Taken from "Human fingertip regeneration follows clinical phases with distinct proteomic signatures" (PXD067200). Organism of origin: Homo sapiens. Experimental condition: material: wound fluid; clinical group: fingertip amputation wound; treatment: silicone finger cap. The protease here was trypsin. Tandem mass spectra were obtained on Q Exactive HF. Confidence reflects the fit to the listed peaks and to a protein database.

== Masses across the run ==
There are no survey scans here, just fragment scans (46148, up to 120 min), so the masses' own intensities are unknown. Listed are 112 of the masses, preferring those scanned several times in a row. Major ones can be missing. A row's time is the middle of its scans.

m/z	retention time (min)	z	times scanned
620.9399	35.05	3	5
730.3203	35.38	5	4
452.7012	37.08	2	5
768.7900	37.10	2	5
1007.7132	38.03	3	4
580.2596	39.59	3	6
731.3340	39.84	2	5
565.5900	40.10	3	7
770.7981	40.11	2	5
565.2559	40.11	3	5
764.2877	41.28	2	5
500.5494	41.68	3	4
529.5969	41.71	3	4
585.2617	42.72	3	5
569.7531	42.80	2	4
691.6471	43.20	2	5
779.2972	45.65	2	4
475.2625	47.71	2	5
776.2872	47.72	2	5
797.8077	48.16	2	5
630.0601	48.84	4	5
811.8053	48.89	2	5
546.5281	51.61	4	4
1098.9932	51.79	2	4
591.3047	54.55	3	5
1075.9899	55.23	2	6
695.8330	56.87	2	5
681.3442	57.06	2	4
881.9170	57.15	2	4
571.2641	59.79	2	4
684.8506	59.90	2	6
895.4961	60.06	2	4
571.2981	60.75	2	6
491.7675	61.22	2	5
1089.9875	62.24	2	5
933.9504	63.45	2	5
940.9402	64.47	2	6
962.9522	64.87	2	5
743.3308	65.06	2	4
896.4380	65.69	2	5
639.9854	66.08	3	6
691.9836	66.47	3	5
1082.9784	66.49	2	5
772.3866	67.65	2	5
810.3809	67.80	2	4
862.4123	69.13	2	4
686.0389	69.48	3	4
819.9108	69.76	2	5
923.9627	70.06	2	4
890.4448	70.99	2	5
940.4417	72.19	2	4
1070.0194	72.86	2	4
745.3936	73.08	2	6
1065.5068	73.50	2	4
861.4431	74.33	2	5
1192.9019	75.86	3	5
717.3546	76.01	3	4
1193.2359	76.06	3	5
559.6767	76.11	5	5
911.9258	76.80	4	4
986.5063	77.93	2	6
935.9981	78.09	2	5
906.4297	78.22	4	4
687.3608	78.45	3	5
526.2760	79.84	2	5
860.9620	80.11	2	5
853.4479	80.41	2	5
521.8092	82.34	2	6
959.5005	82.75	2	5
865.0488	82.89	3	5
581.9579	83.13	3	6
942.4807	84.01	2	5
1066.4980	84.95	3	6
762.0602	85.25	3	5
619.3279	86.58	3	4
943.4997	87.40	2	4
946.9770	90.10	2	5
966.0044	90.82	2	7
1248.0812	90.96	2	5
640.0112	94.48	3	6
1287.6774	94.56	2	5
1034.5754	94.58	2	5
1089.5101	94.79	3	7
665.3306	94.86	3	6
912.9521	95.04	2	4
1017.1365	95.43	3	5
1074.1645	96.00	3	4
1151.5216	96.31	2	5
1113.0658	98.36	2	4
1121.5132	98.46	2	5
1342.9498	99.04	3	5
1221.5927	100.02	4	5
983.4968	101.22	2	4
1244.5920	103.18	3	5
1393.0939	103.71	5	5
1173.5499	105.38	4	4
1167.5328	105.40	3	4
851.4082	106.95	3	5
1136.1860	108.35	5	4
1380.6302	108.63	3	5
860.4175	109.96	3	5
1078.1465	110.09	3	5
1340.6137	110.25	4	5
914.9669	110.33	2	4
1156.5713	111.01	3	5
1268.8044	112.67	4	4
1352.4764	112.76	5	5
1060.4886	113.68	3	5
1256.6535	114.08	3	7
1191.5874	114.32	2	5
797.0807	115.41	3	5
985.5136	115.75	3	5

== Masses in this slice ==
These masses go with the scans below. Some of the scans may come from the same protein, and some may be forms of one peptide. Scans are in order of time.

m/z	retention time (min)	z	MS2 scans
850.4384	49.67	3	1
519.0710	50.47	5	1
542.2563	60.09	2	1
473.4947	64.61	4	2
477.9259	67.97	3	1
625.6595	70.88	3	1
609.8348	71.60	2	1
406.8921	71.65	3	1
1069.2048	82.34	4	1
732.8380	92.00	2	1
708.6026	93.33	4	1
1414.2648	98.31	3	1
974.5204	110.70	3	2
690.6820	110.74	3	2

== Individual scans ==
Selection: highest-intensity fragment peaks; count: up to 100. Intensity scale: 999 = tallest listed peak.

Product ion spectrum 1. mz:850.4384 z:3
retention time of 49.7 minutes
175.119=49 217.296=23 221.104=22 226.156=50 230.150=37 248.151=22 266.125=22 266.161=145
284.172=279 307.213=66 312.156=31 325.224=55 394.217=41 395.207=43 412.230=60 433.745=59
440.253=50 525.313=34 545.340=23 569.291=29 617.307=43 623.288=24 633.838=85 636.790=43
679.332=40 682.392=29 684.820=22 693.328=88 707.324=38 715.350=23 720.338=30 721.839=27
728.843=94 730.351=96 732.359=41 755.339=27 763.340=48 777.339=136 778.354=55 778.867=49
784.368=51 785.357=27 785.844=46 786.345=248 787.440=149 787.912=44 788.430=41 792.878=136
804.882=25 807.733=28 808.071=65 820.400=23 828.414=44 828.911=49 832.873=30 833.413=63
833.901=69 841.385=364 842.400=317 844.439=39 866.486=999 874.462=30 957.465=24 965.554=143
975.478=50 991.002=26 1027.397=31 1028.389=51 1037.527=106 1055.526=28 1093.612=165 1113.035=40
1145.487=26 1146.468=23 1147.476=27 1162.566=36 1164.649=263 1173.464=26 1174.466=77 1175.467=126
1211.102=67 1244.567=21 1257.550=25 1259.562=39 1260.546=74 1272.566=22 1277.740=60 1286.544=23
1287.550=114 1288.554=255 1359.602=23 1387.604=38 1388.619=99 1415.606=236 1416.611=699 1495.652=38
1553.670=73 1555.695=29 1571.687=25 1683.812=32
Top candidate: KPVDEYKDC[+57.0215]HLAQVPSHTVVAR (confidence 99%)
Ions assigned: 866.486 is y8; 842.400 is b14++; 1164.649 is y11; 1093.612 is y10; 965.554 is y9; 792.878 is b13++; 728.843 is b12++; 693.328 is b11++; 833.901 is b14-NH3++; 1211.102 is y21++; 307.213 is b3-H2O; 808.071 is y21+++ isotope; 833.413 is b14-H2O++; 1277.740 is y12; 433.745 is y8++; 325.224 is b3; 784.368 is b13-NH3++; 975.478 is b8; 226.156 is b2; 440.253 is b4; 175.119 is y1; 787.912 is y14++; 636.790 is b10++; 732.359 is b6; 1113.035 is y19++; 844.439 is parent-H2O+++; 1162.566 is y20++; 1683.812 is b14; 312.156 is int. PVD; 720.338 is b12-NH3++; 682.392 is y6; 569.291 is b5; 807.733 is y21+++; 1055.526 is y18++; 991.002 is y17++; 957.465 is b8-H2O; 545.340 is y5; 1272.566 is b10; 684.820 is b11-NH3++; 1244.567 is a10

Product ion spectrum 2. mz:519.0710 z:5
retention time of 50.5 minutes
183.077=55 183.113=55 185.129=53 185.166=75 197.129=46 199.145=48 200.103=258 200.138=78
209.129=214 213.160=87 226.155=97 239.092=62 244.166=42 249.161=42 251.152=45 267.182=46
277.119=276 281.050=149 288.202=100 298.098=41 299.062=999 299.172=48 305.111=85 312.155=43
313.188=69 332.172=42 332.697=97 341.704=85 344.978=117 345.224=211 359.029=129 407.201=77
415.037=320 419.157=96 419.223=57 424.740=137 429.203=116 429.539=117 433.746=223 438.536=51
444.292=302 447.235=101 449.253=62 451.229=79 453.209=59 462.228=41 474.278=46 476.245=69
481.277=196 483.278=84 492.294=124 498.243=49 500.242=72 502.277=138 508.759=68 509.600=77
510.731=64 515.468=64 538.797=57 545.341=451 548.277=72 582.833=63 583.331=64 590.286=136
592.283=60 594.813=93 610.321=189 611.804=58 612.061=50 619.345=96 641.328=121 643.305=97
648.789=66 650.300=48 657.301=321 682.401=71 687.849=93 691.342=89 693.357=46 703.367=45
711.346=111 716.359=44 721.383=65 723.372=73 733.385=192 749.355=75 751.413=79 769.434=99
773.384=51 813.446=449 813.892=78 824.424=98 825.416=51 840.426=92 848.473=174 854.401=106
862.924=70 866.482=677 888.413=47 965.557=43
Top candidate: KPVDEYK[+42.0470]DC[+57.0215]HLAQVPSHTVVAR (confidence 30%); else anything else (confidence 70%)
Ions assigned: 866.482 is y8; 545.341 is y5; 444.292 is y4; 433.746 is y8++; 209.129 is b2-NH3; 345.224 is y3; 848.473 is y8-H2O; 424.740 is y8-H2O++; 769.434 is y7; 332.697 is y6-H2O++; 226.155 is b2; 341.704 is y6++; 483.278 is y9++; 751.413 is y7-H2O; 813.892 is b13++; 500.242 is b12+++; 682.401 is y6; 313.188 is int. LAQ; 583.331 is y11++ isotope; 515.468 is parent-H2O^5; 582.833 is y11++; 538.797 is y10-NH3++; 299.172 is int. AQV; 474.278 is y9-H2O++; 312.155 is int. PVD; 965.557 is y9

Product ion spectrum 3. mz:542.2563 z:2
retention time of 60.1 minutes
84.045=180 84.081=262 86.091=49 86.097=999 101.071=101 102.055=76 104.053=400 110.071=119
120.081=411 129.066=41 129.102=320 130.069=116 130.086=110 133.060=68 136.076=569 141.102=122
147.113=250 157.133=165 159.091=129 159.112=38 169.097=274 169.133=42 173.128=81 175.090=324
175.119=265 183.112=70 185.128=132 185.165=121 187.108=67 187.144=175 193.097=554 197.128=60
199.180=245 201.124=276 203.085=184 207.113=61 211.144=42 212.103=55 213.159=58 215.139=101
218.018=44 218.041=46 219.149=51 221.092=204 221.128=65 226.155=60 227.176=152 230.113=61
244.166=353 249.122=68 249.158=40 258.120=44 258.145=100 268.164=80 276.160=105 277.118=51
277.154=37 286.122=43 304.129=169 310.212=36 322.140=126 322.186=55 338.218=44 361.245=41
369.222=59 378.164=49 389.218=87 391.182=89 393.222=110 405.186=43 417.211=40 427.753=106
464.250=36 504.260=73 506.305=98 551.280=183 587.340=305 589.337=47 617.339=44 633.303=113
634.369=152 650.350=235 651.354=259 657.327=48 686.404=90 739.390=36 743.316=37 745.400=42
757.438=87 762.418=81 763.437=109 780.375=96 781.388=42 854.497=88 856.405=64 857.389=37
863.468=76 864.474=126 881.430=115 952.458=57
Top candidate: MATFEIDEK (confidence 99%)
Ions assigned: 86.097 is imm. L/I; 120.081 is imm. F; 104.053 is imm. M; 175.090 is a2; 129.102 is y1-H2O; 84.081 is imm. K-NH3; 147.113 is y1; 203.085 is b2; 84.045 is imm. E-H2O; 304.129 is b3; 881.430 is y7; 633.303 is y5; 130.086 is y1-NH3; 276.160 is y2; 258.145 is y2-H2O; 780.375 is y6; 391.182 is y3; 102.055 is imm. E; 504.260 is y4; 952.458 is y8; 378.164 is int. TFE; 286.122 is b3-H2O

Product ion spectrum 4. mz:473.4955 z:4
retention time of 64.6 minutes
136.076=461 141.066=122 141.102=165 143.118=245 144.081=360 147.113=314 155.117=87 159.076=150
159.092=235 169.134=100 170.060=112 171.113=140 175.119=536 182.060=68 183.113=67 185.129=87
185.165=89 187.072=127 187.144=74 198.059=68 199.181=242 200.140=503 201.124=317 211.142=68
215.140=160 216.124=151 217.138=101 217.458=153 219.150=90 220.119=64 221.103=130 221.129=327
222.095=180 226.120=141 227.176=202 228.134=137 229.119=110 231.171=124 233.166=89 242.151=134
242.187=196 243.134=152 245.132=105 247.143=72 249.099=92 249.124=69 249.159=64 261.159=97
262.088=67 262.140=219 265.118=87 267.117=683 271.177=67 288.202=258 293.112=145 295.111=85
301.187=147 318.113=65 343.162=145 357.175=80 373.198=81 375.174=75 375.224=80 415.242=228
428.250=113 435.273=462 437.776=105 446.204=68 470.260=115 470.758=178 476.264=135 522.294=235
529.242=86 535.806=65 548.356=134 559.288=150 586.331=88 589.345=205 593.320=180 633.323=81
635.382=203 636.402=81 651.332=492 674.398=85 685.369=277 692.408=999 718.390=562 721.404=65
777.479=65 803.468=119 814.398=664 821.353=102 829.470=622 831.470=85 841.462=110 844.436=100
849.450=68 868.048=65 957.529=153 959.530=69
Top candidate: LKGEMM[+15.9949]DLQHGSLFLR (confidence 90%); else LKGEM[+15.9949]MDLQHGSLFLR (confidence 5%)
These differ only in where the modification sits.
Ions assigned (top candidate): 692.408 is y6; 829.470 is y7; 175.119 is y1; 435.273 is y3; 288.202 is y2; 415.242 is y7++; 635.382 is y5; 242.187 is b2; 593.320 is y10++; 470.758 is y8-NH3++; 141.102 is b3-H2O++; 957.529 is y8; 559.288 is b5; 548.356 is y4; 470.260 is y8-H2O++; 428.250 is b4; 821.353 is b7; 674.398 is y6-H2O; 357.175 is int. DLQ; 446.204 is int. KGEM; 271.177 is y2-NH3; 318.113 is int. GEM; 535.806 is y9++

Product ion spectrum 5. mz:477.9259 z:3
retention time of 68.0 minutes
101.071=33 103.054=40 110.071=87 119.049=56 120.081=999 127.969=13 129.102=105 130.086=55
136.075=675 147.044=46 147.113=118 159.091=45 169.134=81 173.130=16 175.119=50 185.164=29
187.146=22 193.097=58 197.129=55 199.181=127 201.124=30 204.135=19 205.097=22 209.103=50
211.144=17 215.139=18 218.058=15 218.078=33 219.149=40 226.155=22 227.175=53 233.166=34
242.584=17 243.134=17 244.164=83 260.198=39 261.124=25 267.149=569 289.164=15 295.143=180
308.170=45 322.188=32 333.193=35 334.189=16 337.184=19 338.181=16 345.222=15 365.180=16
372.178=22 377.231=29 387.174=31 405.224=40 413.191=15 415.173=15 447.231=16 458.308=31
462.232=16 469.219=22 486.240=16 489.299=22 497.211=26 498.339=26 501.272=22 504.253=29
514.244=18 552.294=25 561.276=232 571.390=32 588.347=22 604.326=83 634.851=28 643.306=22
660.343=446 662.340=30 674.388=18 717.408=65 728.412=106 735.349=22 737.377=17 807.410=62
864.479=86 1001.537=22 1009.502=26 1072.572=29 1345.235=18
Top candidate: YPVAHFIDQTLK (confidence 99%)
Ions assigned: 120.081 is imm. F; 136.075 is imm. Y; 147.113 is y1; 129.102 is y1-H2O; 110.071 is imm. H; 864.479 is y7; 604.326 is y5; 717.408 is y6; 130.086 is y1-NH3; 308.170 is int. VAH; 405.224 is int. PVAH; 260.198 is y2; 101.071 is imm. Q; 1072.572 is y9; 634.851 is y11++; 552.294 is int. PVAHF; 261.124 is b2; 489.299 is y4; 501.272 is y8++; 1001.537 is y8

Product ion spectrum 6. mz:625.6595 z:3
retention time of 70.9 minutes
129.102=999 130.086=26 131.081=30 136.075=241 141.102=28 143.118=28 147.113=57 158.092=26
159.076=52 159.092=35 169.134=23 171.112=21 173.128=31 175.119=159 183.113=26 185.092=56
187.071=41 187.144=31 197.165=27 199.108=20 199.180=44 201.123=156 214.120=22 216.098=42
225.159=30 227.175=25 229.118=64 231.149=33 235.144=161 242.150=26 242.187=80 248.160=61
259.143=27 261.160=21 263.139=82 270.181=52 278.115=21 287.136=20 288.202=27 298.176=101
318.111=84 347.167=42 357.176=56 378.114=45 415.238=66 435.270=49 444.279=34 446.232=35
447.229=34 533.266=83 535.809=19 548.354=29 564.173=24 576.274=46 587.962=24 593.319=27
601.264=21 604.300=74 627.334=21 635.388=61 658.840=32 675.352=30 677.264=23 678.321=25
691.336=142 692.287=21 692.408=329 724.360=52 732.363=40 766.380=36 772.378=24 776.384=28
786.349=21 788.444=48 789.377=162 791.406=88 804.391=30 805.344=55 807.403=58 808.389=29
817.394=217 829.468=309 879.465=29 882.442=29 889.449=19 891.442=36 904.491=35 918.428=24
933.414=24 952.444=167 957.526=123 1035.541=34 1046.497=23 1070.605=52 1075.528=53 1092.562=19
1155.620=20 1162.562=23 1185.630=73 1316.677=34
Compared with scan 4, the neutral mass is about 16.00 Da lighter. Recurring here: that scan's y4, y5, y6, y7, y7++, y8, y9++ and y10++.
Top candidate: LKGEMMDLQHGSLFLR (confidence 99%)
Ions assigned: 692.408 is y6; 829.468 is y7; 817.394 is y14++; 175.119 is y1; 957.526 is y8; 318.111 is int. GEM; 242.187 is b2; 1185.630 is y10; 415.238 is y7++; 635.388 is y5; 357.176 is int. DLQ; 1070.605 is y9; 724.360 is y12++; 435.270 is y3; 378.114 is int. MMD; 1316.677 is y11; 658.840 is y11++; 225.159 is b2-NH3; 548.354 is y4; 808.389 is y14-H2O++; 141.102 is b3-H2O++; 288.202 is y2; 593.319 is y10++; 158.092 is y1-NH3; 587.962 is y15+++; 918.428 is b8; 1046.497 is b9; 535.809 is y9++

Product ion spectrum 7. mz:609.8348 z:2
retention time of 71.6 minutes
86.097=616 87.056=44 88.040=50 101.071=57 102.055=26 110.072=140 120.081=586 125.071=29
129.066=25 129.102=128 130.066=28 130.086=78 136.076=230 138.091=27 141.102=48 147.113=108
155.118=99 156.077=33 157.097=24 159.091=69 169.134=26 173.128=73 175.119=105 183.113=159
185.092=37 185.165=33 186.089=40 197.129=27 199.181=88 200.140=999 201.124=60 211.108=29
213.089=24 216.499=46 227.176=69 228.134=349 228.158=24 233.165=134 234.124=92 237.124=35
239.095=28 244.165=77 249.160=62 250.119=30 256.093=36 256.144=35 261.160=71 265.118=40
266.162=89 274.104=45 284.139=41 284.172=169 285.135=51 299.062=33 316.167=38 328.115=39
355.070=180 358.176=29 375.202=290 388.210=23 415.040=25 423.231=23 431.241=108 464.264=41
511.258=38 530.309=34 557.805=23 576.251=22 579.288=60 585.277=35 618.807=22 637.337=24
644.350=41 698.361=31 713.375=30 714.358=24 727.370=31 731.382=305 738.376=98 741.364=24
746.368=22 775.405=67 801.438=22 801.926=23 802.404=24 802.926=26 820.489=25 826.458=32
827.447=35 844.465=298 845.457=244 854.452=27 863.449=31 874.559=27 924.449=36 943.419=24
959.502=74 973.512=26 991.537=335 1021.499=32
Top candidate: NLFLSNVFHK (confidence 99%)
Ions assigned: 200.140 is a2; 86.097 is imm. L/I; 120.081 is imm. F; 228.134 is b2; 991.537 is y8; 731.382 is y6; 844.465 is y7; 375.202 is b3; 284.172 is y2; 183.113 is int. LS-H2O; 110.072 is imm. H; 233.165 is int. LF-CO; 129.102 is y1-H2O; 431.241 is y3; 147.113 is y1; 266.162 is y2-H2O; 130.086 is y1-NH3; 173.128 is int. LS-CO; 261.160 is int. LF; 201.124 is int. LS; 285.135 is int. FH; 87.056 is a1; 644.350 is y5; 827.447 is y7-NH3; 530.309 is y4; 826.458 is y7-H2O; 713.375 is y6-H2O; 358.176 is b3-NH3; 211.108 is b2-NH3; 714.358 is y6-NH3

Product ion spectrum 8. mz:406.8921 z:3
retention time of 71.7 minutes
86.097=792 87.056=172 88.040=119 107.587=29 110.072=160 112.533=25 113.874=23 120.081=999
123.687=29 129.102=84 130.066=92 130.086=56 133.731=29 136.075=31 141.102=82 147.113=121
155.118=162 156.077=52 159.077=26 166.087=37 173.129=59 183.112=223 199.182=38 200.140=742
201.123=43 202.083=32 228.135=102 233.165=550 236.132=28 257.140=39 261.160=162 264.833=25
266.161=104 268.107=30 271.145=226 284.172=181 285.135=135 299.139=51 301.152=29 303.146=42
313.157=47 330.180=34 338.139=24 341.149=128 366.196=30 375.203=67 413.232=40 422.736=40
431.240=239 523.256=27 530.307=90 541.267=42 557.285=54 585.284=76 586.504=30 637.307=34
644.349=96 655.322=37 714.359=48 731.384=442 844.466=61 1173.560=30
Same neutral mass as scan 7, in a different charge state and at about the same time. Shared peaks include that scan's b3, y1, y2, y3, y4, y5, y6 and y7.
Top candidate: NLFLSNVFHK (confidence 99%)
Ions assigned: 120.081 is imm. F; 86.097 is imm. L/I; 200.140 is a2; 233.165 is int. LF-CO; 731.384 is y6; 431.240 is y3; 183.112 is int. LS-H2O; 284.172 is y2; 87.056 is a1; 261.160 is int. LF; 110.072 is imm. H; 285.135 is int. FH; 147.113 is y1; 266.161 is y2-H2O; 228.135 is b2; 644.349 is y5; 530.307 is y4; 129.102 is y1-H2O; 375.203 is b3; 844.466 is y7; 173.129 is int. LS-CO; 130.086 is y1-NH3; 714.359 is y6-NH3; 201.123 is int. LS; 422.736 is y7++; 413.232 is y3-H2O; 257.140 is int. FH-CO; 202.083 is int. SN; 366.196 is y6++; 301.152 is int. SNV

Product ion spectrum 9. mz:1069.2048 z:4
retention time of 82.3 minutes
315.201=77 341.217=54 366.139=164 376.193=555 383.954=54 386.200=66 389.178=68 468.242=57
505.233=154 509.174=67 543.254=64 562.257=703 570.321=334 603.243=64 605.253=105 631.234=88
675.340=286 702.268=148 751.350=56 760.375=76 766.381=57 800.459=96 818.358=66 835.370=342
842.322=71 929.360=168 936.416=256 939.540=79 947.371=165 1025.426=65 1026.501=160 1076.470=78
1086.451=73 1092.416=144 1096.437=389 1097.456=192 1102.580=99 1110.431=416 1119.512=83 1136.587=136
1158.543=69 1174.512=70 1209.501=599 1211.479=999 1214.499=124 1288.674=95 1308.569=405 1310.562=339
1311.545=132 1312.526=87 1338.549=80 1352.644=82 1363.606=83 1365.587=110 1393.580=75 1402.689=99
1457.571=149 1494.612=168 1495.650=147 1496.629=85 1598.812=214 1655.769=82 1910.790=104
Top candidate: C[+57.0215]FDHAAGTSYVVGETWEKPYQGWM[+15.9949]M[+15.9949]VDC[+57.0215]TC[+57.0215]LGEGSGR (confidence 98%)
Ions assigned: 1211.479 is y11; 562.257 is y6; 1209.501 is b11; 376.193 is y4; 1110.431 is b10; 1308.569 is b12; 1096.437 is y10; 835.370 is y8; 1310.562 is y12; 675.340 is y7; 936.416 is y9; 1494.612 is b14; 929.360 is b9-H2O; 947.371 is b9; 505.233 is y5; 1457.571 is y13; 702.268 is b6; 1092.416 is b10-H2O; 1365.587 is b13; 605.253 is b11++; 1910.790 is b17; 631.234 is b5; 1393.580 is y13-CH4SO; 842.322 is b8-H2O; 389.178 is int. PYQ; 509.174 is int. M[+15.9949]M[+15.9949]VD; 818.358 is y8-NH3

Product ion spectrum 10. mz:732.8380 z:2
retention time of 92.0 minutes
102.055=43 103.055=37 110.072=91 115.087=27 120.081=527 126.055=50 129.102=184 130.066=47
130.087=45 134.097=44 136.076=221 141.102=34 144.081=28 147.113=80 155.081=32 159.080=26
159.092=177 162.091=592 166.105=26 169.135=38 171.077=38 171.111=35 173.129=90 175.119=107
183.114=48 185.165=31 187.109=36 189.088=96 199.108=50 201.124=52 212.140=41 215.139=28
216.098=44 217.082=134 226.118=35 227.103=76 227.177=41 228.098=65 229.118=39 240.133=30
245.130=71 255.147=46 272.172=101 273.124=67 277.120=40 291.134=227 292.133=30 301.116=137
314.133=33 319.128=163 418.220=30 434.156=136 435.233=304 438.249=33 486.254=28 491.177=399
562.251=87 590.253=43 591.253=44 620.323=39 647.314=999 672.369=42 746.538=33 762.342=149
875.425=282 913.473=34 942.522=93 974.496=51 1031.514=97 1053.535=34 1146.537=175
Top candidate: [+42.0106]-FEDGVLDPDYPR (confidence 90%)
Ions assigned: 647.314 is y5; 162.091 is a1; 120.081 is imm. F; 491.177 is b4; 435.233 is y3; 875.425 is y7; 291.134 is a2; 136.076 is imm. Y; 1146.537 is y10; 319.128 is b2; 762.342 is y6; 301.116 is b2-H2O; 434.156 is b3; 175.119 is y1; 272.172 is y2; 1031.514 is y9; 562.251 is a5; 201.124 is int. LD-CO; 974.496 is y8; 255.147 is y2-NH3; 102.055 is imm. E; 590.253 is b5; 229.118 is int. LD

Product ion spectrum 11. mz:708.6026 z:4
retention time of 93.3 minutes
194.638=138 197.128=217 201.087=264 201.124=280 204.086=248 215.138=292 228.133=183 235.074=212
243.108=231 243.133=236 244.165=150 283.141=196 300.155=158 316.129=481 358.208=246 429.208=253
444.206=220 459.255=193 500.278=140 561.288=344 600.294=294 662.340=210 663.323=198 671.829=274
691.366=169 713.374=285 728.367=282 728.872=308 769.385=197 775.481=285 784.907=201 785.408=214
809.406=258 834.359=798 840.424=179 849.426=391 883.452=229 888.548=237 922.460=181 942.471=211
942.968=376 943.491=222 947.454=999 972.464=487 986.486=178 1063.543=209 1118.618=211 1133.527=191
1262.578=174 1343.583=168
Top candidate: none found

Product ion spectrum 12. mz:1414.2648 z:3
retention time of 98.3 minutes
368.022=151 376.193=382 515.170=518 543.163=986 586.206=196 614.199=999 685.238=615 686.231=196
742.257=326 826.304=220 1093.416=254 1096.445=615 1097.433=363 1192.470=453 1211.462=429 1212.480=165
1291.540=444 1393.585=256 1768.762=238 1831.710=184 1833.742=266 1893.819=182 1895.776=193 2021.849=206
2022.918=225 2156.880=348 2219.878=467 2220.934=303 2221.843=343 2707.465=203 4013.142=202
Top candidate: C[+39.9949]FDHAAGTSYVVGETWEKPYQGWM[+15.9949]MVDC[+57.0215]TC[+57.0215]LGEGSGR (confidence 20%); else C[+39.9949]FDHAAGTSYVVGETWEKPYQGWMM[+15.9949]VDC[+57.0215]TC[+57.0215]LGEGSGR (confidence 15%); else anything else (confidence 65%)
These differ only in where the modification sits.
Ions assigned (top candidate): 614.199 is b5; 543.163 is b4; 685.238 is b6; 1096.445 is y10; 515.170 is a4; 2219.878 is y19; 1192.470 is b11; 1291.540 is b12; 1211.462 is y11; 376.193 is y4; 742.257 is b7; 1093.416 is b10; 2021.849 is b18; 586.206 is a5; 1895.776 is y17-CH4SO; 1831.710 is y16

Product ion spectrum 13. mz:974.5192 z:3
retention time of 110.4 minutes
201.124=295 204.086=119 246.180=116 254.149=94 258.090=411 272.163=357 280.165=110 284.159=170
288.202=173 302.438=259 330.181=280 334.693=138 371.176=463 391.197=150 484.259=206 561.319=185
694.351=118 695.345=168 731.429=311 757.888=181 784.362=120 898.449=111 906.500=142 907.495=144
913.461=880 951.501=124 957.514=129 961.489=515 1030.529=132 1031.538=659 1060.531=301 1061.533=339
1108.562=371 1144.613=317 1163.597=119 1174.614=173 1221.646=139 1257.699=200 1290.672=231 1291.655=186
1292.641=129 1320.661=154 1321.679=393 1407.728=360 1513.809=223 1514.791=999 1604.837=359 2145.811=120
Top candidate: GLYGIKDDVFLSVPC[+57.0215]ILGQN[+0.9840]GISDLVK (confidence 85%); else anything else (confidence 15%)
Ions assigned: 1514.791 is y14; 1031.538 is y10; 961.489 is b9; 371.176 is int. PC[+57.0215]I; 258.090 is int. PC[+57.0215]; 1108.562 is b10; 1407.728 is b13; 272.163 is y5-H2O++; 1144.613 is y11; 731.429 is y7; 201.124 is int. LS; 1290.672 is b12-H2O; 484.259 is int. PC[+57.0215]IL; 1257.699 is y12; 1291.655 is b12-NH3; 561.319 is y5; 757.888 is y14++; 284.159 is int. SVP; 391.197 is b4; 907.495 is y17++; 1221.646 is b11; 246.180 is y2

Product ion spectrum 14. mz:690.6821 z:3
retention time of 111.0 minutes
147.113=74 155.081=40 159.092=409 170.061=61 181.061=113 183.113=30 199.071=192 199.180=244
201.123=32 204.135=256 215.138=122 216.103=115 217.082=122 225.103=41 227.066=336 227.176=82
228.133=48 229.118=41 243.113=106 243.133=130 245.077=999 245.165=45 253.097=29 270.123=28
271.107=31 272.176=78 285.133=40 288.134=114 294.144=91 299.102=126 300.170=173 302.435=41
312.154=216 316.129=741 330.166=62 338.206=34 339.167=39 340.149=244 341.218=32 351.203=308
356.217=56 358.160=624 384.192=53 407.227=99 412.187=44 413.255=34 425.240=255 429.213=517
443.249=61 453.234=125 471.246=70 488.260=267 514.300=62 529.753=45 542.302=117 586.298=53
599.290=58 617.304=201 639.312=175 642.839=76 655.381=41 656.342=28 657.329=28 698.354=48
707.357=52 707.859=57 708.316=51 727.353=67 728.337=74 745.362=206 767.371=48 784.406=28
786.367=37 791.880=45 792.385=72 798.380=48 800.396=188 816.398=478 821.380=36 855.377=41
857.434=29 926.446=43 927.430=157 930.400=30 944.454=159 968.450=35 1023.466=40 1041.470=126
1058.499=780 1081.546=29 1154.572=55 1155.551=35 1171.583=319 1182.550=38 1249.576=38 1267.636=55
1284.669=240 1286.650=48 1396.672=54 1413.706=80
Top candidate: EDLIWELLNQAQEHFGK (confidence 99%)
Ions assigned: 245.077 is b2; 1058.499 is y9; 316.129 is int. WE; 358.160 is b3; 429.213 is int. IWE; 816.398 is y7; 159.092 is imm. W; 227.066 is b2-H2O; 1171.583 is y10; 351.203 is y3; 488.260 is y4; 204.135 is y2; 340.149 is b3-H2O; 199.180 is int. LI-CO; 1284.669 is y11; 745.362 is y6; 617.304 is y5; 800.396 is y13++; 639.312 is b5-H2O; 300.170 is int. IW; 944.454 is y8; 927.430 is y8-NH3; 243.133 is int. EL; 1041.470 is y9-NH3; 453.234 is b4-H2O; 217.082 is a2; 215.138 is int. EL-CO; 288.134 is int. WE-CO; 227.176 is int. LI; 1413.706 is y12; 272.176 is int. IW-CO; 642.839 is y11++; 728.337 is y6-NH3; 147.113 is y1; 792.385 is y13-NH3++ isotope; 471.246 is b4; 727.353 is y6-H2O; 330.166 is a3; 443.249 is a4; 599.290 is y5-H2O; 707.859 is y12++ isotope; 356.217 is int. ELL; 1267.636 is y11-NH3; 1396.672 is y12-NH3; 586.298 is y10++; 707.357 is y12++; 698.354 is y12-H2O++; 228.133 is int. LN; 798.380 is y7-H2O; 529.753 is y9++; 791.880 is y13-NH3++; 926.446 is y8-H2O; 229.118 is int. DL; 285.133 is int. HF; 786.367 is b6; 413.255 is int. LIW; 338.206 is int. ELL-H2O; 201.123 is int. DL-CO; 341.218 is int. LLN; 657.329 is b5

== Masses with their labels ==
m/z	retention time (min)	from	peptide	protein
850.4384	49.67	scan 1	KPVDEYKDC[+57.0215]HLAQVPSHTVVAR	TF
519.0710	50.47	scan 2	KPVDEYK[+42.0470]DC[+57.0215]HLAQVPSHTVVAR (only a guess)	TF, if the peptide is right
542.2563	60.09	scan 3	MATFEIDEK	IDE
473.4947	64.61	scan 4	LKGEMM[+15.9949]DLQHGSLFLR (site uncertain)	LDHA
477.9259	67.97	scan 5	YPVAHFIDQTLK	SERPING1
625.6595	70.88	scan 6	LKGEMMDLQHGSLFLR	LDHA
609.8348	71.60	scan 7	NLFLSNVFHK	SERPINB10
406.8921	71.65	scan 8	NLFLSNVFHK	SERPINB10
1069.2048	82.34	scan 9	C[+57.0215]FDHAAGTSYVVGETWEKPYQGWM[+15.9949]M[+15.9949]VDC[+57.0215]TC[+57.0215]LGEGSGR	FN1
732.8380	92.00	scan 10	[+42.0106]-FEDGVLDPDYPR	VTN
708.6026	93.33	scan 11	unlabelled	-
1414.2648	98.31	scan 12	C[+39.9949]FDHAAGTSYVVGETWEKPYQGWM[+15.9949]MVDC[+57.0215]TC[+57.0215]LGEGSGR (only a guess)	FN1, if the peptide is right
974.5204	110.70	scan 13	GLYGIKDDVFLSVPC[+57.0215]ILGQN[+0.9840]GISDLVK	LDHA
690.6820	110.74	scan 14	EDLIWELLNQAQEHFGK	TF

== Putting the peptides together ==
- Scans 1 and 14: 2 peptides of Serotransferrin (TF, P02787). These scans cover residues 252-273 and 279-295 of its 698 residues. Scan 2 may belong here too.
- Scans 4, 6 and 13: 2 peptides of L-lactate dehydrogenase A chain (LDHA, P00338). These scans cover residues 58-73 and 279-305 of its 332 residues.